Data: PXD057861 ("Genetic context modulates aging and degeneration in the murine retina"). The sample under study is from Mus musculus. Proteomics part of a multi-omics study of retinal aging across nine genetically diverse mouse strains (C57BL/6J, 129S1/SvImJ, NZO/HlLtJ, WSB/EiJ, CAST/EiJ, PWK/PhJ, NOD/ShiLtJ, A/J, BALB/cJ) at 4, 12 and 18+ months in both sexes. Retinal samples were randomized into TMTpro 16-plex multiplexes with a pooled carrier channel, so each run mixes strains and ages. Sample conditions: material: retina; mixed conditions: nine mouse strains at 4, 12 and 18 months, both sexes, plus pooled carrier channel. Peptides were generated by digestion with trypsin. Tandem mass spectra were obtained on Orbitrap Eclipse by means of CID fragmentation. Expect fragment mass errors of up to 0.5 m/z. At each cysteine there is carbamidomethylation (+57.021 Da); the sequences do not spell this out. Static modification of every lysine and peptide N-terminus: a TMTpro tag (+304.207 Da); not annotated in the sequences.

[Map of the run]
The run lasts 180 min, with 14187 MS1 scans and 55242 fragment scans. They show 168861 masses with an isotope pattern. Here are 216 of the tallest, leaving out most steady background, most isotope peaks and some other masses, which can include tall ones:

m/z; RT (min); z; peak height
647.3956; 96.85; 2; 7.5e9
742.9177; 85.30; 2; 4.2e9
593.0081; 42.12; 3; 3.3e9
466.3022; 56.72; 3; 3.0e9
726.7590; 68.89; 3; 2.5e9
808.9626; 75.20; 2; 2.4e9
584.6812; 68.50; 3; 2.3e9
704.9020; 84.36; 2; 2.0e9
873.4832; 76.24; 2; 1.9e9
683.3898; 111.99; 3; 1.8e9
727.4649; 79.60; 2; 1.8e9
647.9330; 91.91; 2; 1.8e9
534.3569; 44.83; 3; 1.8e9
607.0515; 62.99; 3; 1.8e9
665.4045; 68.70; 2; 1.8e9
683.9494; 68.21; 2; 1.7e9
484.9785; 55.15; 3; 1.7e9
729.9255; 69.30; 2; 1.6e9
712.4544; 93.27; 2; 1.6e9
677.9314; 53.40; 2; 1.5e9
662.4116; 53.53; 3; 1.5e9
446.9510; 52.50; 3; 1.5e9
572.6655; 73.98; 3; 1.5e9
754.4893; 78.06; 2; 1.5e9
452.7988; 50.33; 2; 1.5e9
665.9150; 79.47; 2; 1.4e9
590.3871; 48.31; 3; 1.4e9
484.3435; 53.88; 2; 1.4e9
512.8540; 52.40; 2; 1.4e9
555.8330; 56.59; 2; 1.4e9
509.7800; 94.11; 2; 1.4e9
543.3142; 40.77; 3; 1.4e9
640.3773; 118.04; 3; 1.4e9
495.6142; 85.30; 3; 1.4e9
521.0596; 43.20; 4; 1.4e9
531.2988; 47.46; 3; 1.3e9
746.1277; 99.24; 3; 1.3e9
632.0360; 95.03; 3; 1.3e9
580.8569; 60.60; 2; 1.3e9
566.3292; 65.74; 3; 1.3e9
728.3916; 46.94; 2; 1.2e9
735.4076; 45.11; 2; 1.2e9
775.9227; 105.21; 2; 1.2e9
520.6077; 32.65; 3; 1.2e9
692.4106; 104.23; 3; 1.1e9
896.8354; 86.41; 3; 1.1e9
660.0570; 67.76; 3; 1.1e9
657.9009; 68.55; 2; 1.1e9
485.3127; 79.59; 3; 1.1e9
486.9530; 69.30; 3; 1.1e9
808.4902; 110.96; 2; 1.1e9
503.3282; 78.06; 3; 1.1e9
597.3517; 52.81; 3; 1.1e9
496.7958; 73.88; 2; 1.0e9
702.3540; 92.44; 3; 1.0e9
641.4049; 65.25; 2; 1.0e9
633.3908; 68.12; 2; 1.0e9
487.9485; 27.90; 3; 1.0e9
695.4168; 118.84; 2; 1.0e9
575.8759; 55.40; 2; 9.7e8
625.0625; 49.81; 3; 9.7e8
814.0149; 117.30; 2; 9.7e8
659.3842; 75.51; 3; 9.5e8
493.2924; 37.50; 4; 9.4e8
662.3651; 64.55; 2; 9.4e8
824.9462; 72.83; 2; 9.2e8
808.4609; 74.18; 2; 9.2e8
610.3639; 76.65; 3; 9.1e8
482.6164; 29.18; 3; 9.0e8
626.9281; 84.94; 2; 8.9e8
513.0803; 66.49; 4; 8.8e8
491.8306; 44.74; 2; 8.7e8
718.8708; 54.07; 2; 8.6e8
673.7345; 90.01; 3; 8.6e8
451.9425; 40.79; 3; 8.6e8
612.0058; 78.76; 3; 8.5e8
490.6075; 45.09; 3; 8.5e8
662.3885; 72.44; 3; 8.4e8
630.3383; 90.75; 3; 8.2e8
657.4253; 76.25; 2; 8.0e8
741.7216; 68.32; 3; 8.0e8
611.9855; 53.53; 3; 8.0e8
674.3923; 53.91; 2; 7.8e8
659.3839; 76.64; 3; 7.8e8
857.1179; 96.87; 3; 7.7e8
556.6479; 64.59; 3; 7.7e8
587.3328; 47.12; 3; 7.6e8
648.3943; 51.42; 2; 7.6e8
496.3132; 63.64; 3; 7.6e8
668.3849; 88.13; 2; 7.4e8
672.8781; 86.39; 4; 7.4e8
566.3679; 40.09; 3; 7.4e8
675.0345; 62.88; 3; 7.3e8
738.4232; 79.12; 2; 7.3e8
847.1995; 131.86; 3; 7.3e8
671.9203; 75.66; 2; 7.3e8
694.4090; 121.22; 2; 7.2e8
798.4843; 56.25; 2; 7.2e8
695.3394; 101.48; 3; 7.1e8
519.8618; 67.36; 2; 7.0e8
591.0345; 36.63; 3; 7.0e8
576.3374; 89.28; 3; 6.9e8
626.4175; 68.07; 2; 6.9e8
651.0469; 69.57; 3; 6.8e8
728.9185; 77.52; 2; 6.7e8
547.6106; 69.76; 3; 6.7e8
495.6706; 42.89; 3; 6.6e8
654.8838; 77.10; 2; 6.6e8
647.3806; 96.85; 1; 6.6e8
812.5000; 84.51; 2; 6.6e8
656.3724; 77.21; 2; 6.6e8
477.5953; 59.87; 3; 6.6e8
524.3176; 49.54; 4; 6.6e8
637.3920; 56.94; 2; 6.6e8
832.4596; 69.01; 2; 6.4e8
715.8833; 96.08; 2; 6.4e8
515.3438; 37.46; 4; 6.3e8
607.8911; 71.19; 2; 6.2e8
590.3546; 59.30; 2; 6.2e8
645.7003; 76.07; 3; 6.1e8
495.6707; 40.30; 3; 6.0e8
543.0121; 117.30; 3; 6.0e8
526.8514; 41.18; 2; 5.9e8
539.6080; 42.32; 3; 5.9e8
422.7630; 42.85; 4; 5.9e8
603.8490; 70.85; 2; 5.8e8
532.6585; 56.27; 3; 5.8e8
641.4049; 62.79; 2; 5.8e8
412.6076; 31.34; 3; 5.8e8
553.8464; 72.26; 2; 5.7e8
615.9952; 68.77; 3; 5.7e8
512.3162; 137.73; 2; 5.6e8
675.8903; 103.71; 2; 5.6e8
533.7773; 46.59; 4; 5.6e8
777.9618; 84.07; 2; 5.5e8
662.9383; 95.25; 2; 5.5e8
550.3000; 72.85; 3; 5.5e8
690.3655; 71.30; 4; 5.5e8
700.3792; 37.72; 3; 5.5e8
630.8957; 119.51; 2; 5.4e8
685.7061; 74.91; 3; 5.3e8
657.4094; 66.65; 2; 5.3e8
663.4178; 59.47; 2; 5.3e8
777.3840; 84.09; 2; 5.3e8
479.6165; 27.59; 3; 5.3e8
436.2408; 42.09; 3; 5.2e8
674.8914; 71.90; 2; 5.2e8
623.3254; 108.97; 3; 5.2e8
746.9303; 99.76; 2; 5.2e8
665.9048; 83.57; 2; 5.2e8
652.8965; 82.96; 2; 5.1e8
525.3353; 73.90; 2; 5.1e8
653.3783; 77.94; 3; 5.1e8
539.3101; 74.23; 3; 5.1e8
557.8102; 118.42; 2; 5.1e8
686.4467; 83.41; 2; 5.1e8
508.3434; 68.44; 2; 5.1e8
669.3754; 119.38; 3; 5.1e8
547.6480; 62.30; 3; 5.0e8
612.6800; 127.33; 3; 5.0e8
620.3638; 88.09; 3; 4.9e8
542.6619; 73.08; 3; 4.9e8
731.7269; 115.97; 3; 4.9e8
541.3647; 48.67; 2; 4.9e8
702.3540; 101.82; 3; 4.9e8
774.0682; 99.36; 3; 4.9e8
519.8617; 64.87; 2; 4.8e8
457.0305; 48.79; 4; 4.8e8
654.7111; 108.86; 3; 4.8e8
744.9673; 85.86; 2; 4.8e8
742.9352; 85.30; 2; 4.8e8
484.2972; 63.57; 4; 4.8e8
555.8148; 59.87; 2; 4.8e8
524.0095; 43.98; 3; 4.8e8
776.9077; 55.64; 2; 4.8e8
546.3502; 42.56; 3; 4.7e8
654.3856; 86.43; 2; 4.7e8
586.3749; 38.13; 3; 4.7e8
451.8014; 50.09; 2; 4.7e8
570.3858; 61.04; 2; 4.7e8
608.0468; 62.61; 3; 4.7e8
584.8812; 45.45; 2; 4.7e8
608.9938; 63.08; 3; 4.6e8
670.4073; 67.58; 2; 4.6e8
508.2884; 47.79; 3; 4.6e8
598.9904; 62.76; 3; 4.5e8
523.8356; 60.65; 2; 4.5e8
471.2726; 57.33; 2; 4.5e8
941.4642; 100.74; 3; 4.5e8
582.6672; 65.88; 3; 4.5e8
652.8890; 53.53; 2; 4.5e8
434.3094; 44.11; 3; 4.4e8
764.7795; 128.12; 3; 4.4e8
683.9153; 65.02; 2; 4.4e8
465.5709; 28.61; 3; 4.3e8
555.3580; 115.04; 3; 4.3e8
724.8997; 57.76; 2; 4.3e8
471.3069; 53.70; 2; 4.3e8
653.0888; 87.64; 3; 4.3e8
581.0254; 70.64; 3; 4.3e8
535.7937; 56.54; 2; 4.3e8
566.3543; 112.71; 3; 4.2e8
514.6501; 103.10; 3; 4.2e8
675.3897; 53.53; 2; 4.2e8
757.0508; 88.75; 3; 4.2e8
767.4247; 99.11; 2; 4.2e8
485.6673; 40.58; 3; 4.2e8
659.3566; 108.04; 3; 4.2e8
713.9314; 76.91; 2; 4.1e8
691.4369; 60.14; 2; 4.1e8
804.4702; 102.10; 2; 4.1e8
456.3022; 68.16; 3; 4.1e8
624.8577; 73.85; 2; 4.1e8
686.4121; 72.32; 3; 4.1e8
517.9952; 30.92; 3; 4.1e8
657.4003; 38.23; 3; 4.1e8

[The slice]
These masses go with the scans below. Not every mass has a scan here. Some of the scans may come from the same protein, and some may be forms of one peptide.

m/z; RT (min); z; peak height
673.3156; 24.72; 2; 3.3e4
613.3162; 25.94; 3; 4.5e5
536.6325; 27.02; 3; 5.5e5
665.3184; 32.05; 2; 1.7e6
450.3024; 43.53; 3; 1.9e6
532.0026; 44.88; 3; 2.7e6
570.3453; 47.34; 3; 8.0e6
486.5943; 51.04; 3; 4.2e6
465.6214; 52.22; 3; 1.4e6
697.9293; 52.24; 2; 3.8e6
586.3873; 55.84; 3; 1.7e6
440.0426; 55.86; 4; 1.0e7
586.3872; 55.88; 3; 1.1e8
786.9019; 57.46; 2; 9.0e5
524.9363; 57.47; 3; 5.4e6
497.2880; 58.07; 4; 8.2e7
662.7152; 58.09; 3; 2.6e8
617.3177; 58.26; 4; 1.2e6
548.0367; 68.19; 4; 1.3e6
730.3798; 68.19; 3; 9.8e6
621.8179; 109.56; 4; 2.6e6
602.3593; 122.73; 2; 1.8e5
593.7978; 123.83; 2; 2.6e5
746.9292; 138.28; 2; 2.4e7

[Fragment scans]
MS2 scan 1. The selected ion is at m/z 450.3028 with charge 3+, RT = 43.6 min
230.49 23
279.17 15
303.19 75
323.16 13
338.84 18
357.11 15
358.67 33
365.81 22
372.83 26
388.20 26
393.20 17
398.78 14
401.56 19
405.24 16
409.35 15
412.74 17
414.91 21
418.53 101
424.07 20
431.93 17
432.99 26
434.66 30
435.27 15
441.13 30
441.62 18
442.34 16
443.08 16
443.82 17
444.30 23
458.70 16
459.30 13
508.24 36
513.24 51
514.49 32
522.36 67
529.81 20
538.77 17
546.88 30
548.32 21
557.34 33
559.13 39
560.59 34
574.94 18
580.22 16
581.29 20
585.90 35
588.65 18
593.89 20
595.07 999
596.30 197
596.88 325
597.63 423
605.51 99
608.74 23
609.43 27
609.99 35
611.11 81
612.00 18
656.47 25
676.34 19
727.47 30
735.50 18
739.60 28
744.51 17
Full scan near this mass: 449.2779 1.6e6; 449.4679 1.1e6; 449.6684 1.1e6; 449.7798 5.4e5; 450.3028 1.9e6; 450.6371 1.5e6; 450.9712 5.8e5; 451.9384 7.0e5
Proposed peptide: RIVAPGK [very likely, 90%]
From: Fructose-bisphosphate aldolase A (Aldoa, P05064)
Interpreted peaks: 372.83 b4^2, 508.24 y2, 557.34 b2-NH3, 605.51 y3, 656.47 b3-NH3

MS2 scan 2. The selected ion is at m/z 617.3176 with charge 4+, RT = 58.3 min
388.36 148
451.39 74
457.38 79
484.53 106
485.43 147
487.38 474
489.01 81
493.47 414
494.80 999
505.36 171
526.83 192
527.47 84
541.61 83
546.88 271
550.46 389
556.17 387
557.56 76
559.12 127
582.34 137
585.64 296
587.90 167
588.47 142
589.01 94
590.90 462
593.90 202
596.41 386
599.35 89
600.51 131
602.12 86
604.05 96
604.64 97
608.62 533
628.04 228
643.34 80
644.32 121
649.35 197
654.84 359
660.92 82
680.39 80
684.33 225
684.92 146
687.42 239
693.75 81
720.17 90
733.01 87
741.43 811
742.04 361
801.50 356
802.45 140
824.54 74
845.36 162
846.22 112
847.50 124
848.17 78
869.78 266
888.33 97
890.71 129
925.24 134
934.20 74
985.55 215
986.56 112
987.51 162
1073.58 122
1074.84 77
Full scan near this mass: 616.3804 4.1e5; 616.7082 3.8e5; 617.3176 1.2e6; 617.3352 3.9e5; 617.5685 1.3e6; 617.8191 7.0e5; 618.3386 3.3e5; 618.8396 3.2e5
Proposed peptide: AESHCLDHINPSNSLVNVR [near certain, 99%]
From: Zinc finger protein castor homolog 1 (Casz1, Q9CWL2)
Interpreted peaks: 388.36 y3, 487.38 y4, 493.47 y9^2, 494.80 b10^3, 505.36 b2, 550.46 y10^2, 556.17 b12^3, 600.51 y5, 628.04 b8^2, 654.84 y17^3, 684.33 b9^2, 687.42 y6, 741.43 b10^2, 801.50 y7, 802.45 y7 iso1, 824.54 b12-H2O^2, 869.78 y15^2, 890.71 b13^2, 934.20 b14^2, 985.55 y9, 986.56 y9 iso1

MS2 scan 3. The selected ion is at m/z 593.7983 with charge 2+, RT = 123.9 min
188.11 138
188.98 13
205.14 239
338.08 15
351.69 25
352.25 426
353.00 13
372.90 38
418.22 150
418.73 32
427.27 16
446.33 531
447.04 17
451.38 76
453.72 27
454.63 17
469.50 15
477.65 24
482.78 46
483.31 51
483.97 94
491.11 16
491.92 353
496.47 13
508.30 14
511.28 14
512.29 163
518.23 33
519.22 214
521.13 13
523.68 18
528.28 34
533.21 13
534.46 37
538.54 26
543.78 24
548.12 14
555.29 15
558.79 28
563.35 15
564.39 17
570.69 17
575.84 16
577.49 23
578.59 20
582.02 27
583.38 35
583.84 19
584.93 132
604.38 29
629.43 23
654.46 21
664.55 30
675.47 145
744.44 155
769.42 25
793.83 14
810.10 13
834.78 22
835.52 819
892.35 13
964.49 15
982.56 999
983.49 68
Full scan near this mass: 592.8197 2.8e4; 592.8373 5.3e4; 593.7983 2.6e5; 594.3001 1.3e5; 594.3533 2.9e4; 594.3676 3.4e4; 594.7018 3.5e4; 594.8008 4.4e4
Proposed peptide: LDAACFW [near certain, 99%]
From: Secretagogin (Scgn, Q91WD9)
Interpreted peaks: 188.11 y1-NH3, 205.14 y1, 352.25 y2, 418.22 b1, 512.29 y3, 583.38 y4, 584.93 parent-H2O^2, 604.38 b3, 654.46 y5, 675.47 b4, 769.42 y6, 835.52 b5, 982.56 b6, 983.49 b6 iso1

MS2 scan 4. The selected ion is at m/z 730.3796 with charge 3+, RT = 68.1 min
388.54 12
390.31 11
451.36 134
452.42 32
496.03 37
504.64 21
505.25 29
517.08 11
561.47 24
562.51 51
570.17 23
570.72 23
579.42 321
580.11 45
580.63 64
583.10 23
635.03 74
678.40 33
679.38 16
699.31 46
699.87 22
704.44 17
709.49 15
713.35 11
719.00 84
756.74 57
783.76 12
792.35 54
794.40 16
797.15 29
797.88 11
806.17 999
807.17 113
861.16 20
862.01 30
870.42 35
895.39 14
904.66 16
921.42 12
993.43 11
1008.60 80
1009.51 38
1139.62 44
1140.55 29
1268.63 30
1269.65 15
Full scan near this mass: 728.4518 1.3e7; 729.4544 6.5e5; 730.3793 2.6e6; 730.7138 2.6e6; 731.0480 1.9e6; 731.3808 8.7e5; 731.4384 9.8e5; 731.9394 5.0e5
Proposed peptide: SGTEDTLMEENVQK [near certain, 99%]
From: Secretagogin (Scgn, Q91WD9)
Interpreted peaks: 451.36 y1, 452.42 y1 iso1, 579.42 y2, 635.03 b9^2, 678.40 y3, 699.31 b10^2, 794.40 b5, 806.17 b12^2, 862.01 y12-H2O^2, 1008.60 b7, 1009.51 b7 iso1, 1139.62 b8, 1140.55 b8 iso1, 1268.63 b9, 1269.65 b9 iso1

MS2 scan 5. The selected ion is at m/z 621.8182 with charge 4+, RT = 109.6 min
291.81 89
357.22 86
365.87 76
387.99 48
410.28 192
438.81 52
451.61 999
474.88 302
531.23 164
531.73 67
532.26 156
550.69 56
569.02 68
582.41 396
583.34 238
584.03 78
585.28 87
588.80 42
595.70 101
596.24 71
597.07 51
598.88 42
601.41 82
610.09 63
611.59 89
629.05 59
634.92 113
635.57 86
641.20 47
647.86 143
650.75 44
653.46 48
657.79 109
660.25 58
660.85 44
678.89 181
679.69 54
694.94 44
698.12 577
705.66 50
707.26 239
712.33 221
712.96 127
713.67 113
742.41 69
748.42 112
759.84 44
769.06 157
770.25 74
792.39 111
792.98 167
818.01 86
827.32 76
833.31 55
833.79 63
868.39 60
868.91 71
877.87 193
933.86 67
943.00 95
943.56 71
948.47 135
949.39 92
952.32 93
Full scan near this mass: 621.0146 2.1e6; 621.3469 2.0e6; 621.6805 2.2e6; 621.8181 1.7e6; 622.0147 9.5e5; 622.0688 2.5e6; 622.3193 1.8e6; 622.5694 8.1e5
Proposed peptide: NISEAELEEYTSTMMK [near certain, 99%]
From: Secretagogin (Scgn, Q91WD9)
Interpreted peaks: 291.81 y2^2, 357.22 y3^2, 451.61 y1 or y5^2, 474.88 b6^2, 582.41 y2, 595.70 b8^2, 601.41 b3-H2O, 647.86 y8^2, 712.33 y9^2, 748.42 b4, 769.06 y10^2, 792.39 b11^2, 868.91 y12^2, 943.00 b14-H2O^2, 948.47 b6, 949.39 b6 iso1, 952.32 b14^2

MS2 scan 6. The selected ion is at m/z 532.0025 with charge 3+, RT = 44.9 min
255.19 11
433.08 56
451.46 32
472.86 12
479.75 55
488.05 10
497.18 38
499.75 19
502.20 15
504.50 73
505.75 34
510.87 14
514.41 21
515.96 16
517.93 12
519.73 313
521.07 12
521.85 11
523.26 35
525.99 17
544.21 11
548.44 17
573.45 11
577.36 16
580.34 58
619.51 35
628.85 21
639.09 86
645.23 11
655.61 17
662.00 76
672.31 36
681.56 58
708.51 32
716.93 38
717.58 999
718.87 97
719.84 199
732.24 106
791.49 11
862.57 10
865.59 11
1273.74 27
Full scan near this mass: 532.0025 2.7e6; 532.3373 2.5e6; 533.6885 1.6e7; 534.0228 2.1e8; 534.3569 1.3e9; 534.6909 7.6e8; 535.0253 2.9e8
Proposed peptide: GSVAIASKPR [very likely, 90%]
From: Succinyl-CoA:3-ketoacid coenzyme A transferase 1, mitochondrial (Oxct1, Q9D0K2)
Interpreted peaks: 619.51 b4, 662.00 b8^2, 732.24 b5, 862.57 y5

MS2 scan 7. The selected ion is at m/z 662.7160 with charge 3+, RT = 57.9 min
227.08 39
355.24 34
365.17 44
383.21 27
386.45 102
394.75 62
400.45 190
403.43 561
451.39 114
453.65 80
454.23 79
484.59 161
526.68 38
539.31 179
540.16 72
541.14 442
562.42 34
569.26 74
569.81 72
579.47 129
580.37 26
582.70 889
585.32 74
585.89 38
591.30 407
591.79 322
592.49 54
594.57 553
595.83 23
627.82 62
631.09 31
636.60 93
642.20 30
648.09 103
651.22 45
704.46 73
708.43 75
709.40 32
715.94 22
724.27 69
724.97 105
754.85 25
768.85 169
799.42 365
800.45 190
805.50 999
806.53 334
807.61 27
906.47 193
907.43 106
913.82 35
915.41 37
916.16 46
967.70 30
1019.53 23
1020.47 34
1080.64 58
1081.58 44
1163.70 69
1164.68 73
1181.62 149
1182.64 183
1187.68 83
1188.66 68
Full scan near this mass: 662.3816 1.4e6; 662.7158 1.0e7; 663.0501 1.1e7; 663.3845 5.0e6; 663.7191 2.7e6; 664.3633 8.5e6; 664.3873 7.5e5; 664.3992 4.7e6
Proposed peptide: PHPYPALTPEQK [near certain, 99%]
From: Fructose-bisphosphate aldolase A (Aldoa, P05064)
Interpreted peaks: 400.45 b4^2, 403.43 y4^2, 451.39 y1, 484.59 b6^2, 539.31 b2, 540.16 b2 iso1, 541.14 b7^2, 562.42 y2-NH3, 579.47 y2, 580.37 y2 iso1, 591.30 b8^2, 594.57 y8^2, 704.46 b10^2, 708.43 y3, 709.40 y3 iso1, 768.85 b11^2, 799.42 b4, 800.45 b4 iso1, 805.50 y4, 806.53 y4 iso1, 906.47 y5, 907.43 y5 iso1, 1019.53 y6, 1080.64 b7, 1081.58 b7 iso1, 1181.62 b8, 1187.68 y8, 1188.66 y8 iso1

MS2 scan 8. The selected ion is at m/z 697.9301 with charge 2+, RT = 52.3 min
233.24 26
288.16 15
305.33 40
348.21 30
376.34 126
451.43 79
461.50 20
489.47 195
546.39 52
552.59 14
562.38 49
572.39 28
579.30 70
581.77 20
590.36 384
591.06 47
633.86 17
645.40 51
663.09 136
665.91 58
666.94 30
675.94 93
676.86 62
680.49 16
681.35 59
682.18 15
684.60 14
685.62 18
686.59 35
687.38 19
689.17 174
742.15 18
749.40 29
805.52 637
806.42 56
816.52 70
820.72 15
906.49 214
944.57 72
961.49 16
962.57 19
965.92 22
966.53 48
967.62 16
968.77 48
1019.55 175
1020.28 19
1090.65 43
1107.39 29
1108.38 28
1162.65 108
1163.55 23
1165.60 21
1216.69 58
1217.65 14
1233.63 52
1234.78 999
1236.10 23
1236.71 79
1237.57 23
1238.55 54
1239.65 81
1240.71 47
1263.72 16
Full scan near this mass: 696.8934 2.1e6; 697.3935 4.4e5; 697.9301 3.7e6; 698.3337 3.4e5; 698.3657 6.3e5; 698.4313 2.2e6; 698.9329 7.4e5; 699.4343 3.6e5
Compared with scan 7, the neutral mass is about 591.28 Da lighter. Recurring here: scan 7's y1, y2, y4, y5 and y6. Moved by the same mass: scan 7's b7 to 489.47 (b2 here), b8 to 590.36 (b3 here).
Proposed peptide: ALTPEQK [near certain, 99%]
From: Fructose-bisphosphate aldolase A (Aldoa, P05064) (or a close relative)
Interpreted peaks: 348.21 a1, 376.34 b1, 451.43 y1, 461.50 a2, 489.47 b2, 572.39 b3-H2O, 579.30 y2, 590.36 b3, 689.17 parent-H2O^2, 805.52 y4, 806.42 y4 iso1, 816.52 b5, 906.49 y5, 944.57 b6, 1019.55 y6

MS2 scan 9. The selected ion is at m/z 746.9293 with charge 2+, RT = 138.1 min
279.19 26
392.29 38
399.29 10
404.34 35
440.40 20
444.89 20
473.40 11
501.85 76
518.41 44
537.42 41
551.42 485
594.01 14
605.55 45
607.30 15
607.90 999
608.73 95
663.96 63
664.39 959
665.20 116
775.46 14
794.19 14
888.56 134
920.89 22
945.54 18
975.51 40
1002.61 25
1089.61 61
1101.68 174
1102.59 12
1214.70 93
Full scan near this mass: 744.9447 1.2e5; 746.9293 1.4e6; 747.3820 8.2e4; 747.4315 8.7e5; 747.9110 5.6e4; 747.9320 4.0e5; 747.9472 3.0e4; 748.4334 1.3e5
Proposed peptide: VNPCIGGVILF [near certain, 99%]
From: Fructose-bisphosphate aldolase A (Aldoa, P05064)
Interpreted peaks: 279.19 y2, 392.29 y3, 404.34 b1, 473.40 y4-H2O, 518.41 b2, 605.55 y6, 775.46 b4, 888.56 b5, 945.54 b6, 975.51 y9, 1002.61 b7, 1089.61 y10, 1101.68 b8, 1102.59 b8 iso1, 1214.70 b9

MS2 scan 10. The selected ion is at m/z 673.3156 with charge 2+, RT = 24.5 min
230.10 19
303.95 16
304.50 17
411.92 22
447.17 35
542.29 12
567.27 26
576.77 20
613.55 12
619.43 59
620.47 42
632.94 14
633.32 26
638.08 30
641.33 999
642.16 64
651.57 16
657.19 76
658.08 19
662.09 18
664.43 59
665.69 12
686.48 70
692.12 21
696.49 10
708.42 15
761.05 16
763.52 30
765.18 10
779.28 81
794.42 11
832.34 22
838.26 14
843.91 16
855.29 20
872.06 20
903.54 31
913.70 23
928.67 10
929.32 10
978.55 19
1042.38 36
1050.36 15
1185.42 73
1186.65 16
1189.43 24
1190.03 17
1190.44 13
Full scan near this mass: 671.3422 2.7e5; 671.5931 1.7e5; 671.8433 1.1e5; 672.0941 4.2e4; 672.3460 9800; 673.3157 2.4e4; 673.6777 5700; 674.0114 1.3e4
Proposed peptide: M(ox)DASSTEER [very likely, 90%]
From: Secretagogin (Scgn, Q91WD9)
Interpreted peaks: 567.27 b2, 638.08 b3, 664.43 parent-H2O^2, 779.28 y7, 1042.38 b7

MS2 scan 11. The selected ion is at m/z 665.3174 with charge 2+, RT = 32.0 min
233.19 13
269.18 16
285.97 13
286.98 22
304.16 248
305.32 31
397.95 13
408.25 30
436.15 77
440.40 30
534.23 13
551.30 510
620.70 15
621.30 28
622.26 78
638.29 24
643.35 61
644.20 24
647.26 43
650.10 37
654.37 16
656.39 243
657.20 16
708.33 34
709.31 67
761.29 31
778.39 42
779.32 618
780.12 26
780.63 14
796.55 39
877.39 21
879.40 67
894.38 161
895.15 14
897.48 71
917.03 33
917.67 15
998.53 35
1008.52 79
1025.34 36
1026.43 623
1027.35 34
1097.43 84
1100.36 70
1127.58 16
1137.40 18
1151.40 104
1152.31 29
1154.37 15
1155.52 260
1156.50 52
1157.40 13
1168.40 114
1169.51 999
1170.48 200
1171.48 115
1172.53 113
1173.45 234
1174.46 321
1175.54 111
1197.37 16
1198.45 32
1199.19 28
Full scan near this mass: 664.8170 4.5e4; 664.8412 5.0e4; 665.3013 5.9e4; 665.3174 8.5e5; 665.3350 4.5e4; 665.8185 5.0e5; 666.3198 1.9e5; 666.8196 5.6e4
Compared with scan 10, the neutral mass is about 16.00 Da lighter. Recurring here: that scan's y7. Shifted by that mass: scan 10's b2 to 551.30, b3 to 622.26, b7 to 1026.43.
Proposed peptide: MDASSTEER [near certain, 99%]
From: Secretagogin (Scgn, Q91WD9)
Interpreted peaks: 304.16 y2, 408.25 a1, 436.15 b1, 551.30 b2, 621.30 y5, 622.26 b3, 656.39 parent-H2O^2, 708.33 y6, 709.31 b4, 761.29 y7-H2O, 778.39 b5-H2O, 779.32 y7, 877.39 y8-NH3, 879.40 b6-H2O, 894.38 y8, 897.48 b6, 998.53 a7, 1008.52 b7-H2O, 1026.43 b7, 1027.35 b7 iso1, 1155.52 b8, 1156.50 b8 iso1

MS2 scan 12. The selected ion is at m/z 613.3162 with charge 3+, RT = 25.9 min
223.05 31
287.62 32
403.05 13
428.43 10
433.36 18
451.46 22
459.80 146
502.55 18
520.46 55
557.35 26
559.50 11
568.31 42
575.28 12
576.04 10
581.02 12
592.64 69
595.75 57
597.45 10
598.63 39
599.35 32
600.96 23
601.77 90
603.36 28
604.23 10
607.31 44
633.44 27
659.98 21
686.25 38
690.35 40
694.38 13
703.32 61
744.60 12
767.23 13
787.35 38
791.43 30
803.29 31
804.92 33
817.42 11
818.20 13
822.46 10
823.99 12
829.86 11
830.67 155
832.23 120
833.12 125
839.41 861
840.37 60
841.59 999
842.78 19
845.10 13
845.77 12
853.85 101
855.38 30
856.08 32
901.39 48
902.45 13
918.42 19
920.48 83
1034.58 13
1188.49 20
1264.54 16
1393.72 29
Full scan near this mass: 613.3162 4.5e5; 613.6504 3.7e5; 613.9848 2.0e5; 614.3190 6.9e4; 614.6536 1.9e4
Proposed peptide: QSIGTENTEENRR [near certain, 99%]
From: Fructose-bisphosphate aldolase A (Aldoa, P05064)
Interpreted peaks: 223.05 y3^2, 287.62 y4^2, 459.80 y7^2, 520.46 b2, 557.35 y4-NH3, 568.31 b8^2, 603.36 y10^2, 607.31 parent-H2O^3, 633.44 b3, 659.98 y11^2, 686.25 y5-NH3, 690.35 b4, 787.35 y6-NH3, 791.43 b5, 832.23 b12^2, 901.39 y7-NH3, 918.42 y7, 920.48 b6, 1188.49 y10-NH3, 1393.72 b10

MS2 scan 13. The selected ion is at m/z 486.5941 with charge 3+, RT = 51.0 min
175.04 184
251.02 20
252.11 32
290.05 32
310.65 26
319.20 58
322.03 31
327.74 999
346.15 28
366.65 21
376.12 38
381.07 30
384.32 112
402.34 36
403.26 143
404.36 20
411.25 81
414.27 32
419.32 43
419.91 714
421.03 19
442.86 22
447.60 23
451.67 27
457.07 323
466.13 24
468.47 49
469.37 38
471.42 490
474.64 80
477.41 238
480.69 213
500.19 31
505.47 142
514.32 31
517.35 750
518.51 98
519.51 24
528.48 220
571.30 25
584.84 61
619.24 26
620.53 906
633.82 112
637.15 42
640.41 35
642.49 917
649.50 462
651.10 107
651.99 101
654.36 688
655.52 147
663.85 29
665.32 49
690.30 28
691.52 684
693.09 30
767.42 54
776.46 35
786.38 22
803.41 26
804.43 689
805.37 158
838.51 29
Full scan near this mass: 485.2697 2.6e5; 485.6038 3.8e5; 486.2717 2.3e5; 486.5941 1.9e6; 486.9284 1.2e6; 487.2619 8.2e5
Proposed peptide: AEDALHNLDR [near certain, 99%]
From: Serine/arginine-rich splicing factor 10 (Srsf10, Q9R0U0)
Interpreted peaks: 175.04 y1, 290.05 y2, 327.74 y5^2, 384.32 y6^2, 403.26 y3, 404.36 y3 iso1, 419.91 y7^2, 471.42 b6^2, 477.41 y8^2 or a2, 480.69 parent-H2O^3, 505.47 b2, 517.35 y4, 518.51 y4 iso1, 528.48 b7^2, 584.84 b8^2, 620.53 b3, 633.82 b9-NH3^2 or b9-H2O^2, 642.49 b9^2, 654.36 y5, 655.52 y5 iso1, 691.52 b4, 767.42 y6, 804.43 b5, 805.37 b5 iso1, 838.51 y7

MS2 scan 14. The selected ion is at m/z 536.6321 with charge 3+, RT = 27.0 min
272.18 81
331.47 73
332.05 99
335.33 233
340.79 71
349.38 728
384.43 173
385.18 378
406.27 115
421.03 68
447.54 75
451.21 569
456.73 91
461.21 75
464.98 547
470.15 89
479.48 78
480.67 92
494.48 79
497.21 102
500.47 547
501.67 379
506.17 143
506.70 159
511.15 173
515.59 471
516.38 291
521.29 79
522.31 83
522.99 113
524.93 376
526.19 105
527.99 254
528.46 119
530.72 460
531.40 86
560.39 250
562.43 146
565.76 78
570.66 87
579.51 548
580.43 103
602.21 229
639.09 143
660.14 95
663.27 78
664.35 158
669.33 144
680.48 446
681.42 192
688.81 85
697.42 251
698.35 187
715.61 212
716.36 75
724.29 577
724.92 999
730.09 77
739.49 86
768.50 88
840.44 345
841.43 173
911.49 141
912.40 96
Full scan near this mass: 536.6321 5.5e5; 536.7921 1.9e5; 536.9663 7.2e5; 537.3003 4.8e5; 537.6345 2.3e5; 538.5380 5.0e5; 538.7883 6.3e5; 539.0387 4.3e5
Proposed peptide: TPGHACTQK [near certain, 99%]
From: Fructose-bisphosphate aldolase A (Aldoa, P05064)
Interpreted peaks: 349.38 b4^2, 385.18 b5^2, 406.27 b1, 421.03 y4^2, 451.21 y1, 464.98 b6^2, 515.59 b7^2, 524.93 y6^2, 530.72 parent-H2O^3, 560.39 b3, 562.43 y2-NH3, 579.51 b8^2 or y2, 680.48 y3, 681.42 y3 iso1, 697.42 b4, 768.50 b5, 840.44 y4, 841.43 y4 iso1, 911.49 y5, 912.40 y5 iso1

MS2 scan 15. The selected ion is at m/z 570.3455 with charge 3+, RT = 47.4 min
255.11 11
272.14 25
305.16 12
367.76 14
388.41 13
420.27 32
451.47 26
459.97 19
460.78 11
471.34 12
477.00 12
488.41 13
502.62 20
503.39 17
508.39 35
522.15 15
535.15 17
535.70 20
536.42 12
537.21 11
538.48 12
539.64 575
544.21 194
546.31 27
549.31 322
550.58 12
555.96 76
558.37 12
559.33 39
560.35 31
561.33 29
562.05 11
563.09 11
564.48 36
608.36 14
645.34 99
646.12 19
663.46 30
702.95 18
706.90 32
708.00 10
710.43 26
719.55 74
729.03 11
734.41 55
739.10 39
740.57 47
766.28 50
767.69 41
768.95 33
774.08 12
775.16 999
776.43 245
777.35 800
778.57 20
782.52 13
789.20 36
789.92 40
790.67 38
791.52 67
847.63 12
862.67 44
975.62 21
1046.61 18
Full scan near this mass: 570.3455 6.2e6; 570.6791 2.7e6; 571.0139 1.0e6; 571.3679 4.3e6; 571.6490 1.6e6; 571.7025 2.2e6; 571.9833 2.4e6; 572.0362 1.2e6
Against scan 6, the neutral mass is about 115.03 Da heavier. Recurring here: scan 6's y5. Moved by the same mass, divided by the ion's charge: scan 6's b4 to 734.41 (b5 here), b8^2 to 719.55 (b9^2 here).
Proposed peptide: DGSVAIASKPR [very likely, 90%]
From: Succinyl-CoA:3-ketoacid coenzyme A transferase 1, mitochondrial (Oxct1, Q9D0K2)
Interpreted peaks: 272.14 y2, 420.27 b1, 546.31 b3-H2O, 645.34 b4-H2O or y10^2, 663.46 b4, 710.43 b9-H2O^2, 719.55 b9^2, 734.41 b5, 791.52 y4, 862.67 y5, 975.62 y6

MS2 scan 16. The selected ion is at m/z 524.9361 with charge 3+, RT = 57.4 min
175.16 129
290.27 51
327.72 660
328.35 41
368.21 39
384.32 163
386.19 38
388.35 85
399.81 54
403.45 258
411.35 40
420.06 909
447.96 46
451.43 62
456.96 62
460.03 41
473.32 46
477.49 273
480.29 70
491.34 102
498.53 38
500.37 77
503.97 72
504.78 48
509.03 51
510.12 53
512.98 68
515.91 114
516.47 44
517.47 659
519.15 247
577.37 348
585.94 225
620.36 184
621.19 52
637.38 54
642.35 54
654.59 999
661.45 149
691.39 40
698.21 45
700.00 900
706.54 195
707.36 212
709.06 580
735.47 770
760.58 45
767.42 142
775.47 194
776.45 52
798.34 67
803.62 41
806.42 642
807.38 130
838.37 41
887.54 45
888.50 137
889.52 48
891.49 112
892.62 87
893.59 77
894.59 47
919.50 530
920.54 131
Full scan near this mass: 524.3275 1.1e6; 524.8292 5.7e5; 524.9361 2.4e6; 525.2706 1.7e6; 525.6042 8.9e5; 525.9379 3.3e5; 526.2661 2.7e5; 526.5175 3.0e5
Against scan 13, this peptide measures about 115.03 Da heavier. Shared peaks include that scan's y3, y4, y5, y5^2, y6, y6^2, y7 and y7^2. Shifted by that mass, divided by the ion's charge: that scan's b2 to 620.36 (b3 here), b3 to 735.47 (b4 here), b4 to 806.42 (b5 here), b5 to 919.50 (b6 here), b7^2 to 585.94 (b8^2 here).
Proposed peptide: DAEDALHNLDR [near certain, 99%]
From: Serine/arginine-rich splicing factor 10 (Srsf10, Q9R0U0)
Interpreted peaks: 175.16 y1, 290.27 y2, 327.72 y5^2, 384.32 y6^2, 403.45 y3, 420.06 y7^2, 473.32 b2-H2O, 477.49 y8^2, 491.34 b2, 517.47 y4, 519.15 parent-H2O^3, 577.37 y10^2, 585.94 b8^2, 620.36 b3, 621.19 b3 iso1, 642.35 b9^2, 654.59 y5, 700.00 b10^2, 707.36 a4, 735.47 b4, 767.42 y6, 806.42 b5, 807.38 b5 iso1, 838.37 y7, 919.50 b6, 920.54 b6 iso1

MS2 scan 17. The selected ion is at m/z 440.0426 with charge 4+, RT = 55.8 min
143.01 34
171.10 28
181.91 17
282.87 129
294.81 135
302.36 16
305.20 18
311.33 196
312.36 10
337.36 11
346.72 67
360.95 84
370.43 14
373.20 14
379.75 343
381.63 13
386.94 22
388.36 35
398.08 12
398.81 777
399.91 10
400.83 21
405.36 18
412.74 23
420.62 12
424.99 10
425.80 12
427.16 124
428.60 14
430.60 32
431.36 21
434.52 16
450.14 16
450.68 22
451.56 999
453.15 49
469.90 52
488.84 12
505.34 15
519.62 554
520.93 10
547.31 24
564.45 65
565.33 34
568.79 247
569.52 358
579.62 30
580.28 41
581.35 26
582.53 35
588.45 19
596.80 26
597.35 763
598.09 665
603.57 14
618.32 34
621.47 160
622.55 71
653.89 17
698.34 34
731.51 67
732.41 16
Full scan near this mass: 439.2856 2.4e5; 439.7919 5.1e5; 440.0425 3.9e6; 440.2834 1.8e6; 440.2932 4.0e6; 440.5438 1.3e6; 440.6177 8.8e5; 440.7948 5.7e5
Proposed peptide: SKGGVVGIK [near certain, 99%]
From: Fructose-bisphosphate aldolase A (Aldoa, P05064)
Interpreted peaks: 282.87 y2^2, 311.33 y3^2, 360.95 y4^2, 451.56 y1, 469.90 b4^2, 519.62 b5^2, 564.45 y2, 568.79 b6^2, 597.35 b7^2, 621.47 y3, 622.55 y3 iso1

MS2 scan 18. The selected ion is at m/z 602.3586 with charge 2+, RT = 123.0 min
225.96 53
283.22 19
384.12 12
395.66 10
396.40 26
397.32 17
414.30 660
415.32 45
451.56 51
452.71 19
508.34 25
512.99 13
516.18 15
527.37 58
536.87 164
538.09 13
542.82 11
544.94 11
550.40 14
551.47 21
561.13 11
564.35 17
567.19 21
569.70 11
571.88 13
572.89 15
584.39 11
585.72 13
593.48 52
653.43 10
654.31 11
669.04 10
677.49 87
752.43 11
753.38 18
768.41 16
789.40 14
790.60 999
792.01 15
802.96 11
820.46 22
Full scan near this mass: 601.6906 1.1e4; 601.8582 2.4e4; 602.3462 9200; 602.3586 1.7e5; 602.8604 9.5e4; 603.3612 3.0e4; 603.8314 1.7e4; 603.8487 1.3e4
Proposed peptide: MAGLLPQGL [near certain, 99%]
From: Zinc finger protein castor homolog 1 (Casz1, Q9CWL2)
Interpreted peaks: 414.30 y4, 415.32 y4 iso1, 527.37 y5, 593.48 parent-H2O^2, 677.49 b4, 790.60 b5

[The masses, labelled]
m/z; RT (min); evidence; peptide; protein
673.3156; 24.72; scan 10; M(ox)DASSTEER; Scgn
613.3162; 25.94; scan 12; QSIGTENTEENRR; Aldoa
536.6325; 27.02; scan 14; TPGHACTQK; Aldoa
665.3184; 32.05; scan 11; MDASSTEER; Scgn
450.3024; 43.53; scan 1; RIVAPGK; Aldoa
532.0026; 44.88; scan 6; GSVAIASKPR; Oxct1
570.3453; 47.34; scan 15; DGSVAIASKPR; Oxct1
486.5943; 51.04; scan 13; AEDALHNLDR; Srsf10
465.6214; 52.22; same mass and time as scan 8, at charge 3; ALTPEQK; Aldoa (or a close relative)
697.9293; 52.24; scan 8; ALTPEQK; Aldoa (or a close relative)
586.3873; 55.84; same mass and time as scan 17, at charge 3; SKGGVVGIK; Aldoa
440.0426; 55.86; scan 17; SKGGVVGIK; Aldoa
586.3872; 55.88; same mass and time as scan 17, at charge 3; SKGGVVGIK; Aldoa
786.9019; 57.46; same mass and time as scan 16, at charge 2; DAEDALHNLDR; Srsf10
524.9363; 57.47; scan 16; DAEDALHNLDR; Srsf10
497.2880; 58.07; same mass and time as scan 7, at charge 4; PHPYPALTPEQK; Aldoa
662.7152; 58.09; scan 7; PHPYPALTPEQK; Aldoa
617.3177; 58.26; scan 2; AESHCLDHINPSNSLVNVR; Casz1
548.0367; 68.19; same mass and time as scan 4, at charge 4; SGTEDTLMEENVQK; Scgn
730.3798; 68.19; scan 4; SGTEDTLMEENVQK; Scgn
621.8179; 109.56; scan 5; NISEAELEEYTSTMMK; Scgn
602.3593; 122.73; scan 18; MAGLLPQGL; Casz1
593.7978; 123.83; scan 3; LDAACFW; Scgn
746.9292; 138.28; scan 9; VNPCIGGVILF; Aldoa

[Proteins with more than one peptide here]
- Scans 1, 7, 8, 9, 12, 14 and 17: 7 peptides of Fructose-bisphosphate aldolase A (Aldoa, P05064). These scans cover residues 2-13, 22-28, 45-57, 70-80, 100-108 and 235-243 of its 364 residues. 1 of the peptides could also come from a close relative.
- Scans 2 and 18: 2 peptides of Zinc finger protein castor homolog 1 (Casz1, Q9CWL2). These scans cover residues 773-781 and 1199-1217 of its 1761 residues.
- Scans 3, 4, 5, 10 and 11: 4 peptides of Secretagogin (Scgn, Q91WD9). These scans cover residues 12-18, 48-61, 144-159 and 190-198 of its 276 residues.
- Scans 6 and 15: 2 peptides of Succinyl-CoA:3-ketoacid coenzyme A transferase 1, mitochondrial (Oxct1, Q9D0K2). These scans cover residues 177-187 of its 520 residues.
- Scans 13 and 16: 2 peptides of Serine/arginine-rich splicing factor 10 (Srsf10, Q9R0U0). These scans cover residues 63-73 of its 262 residues.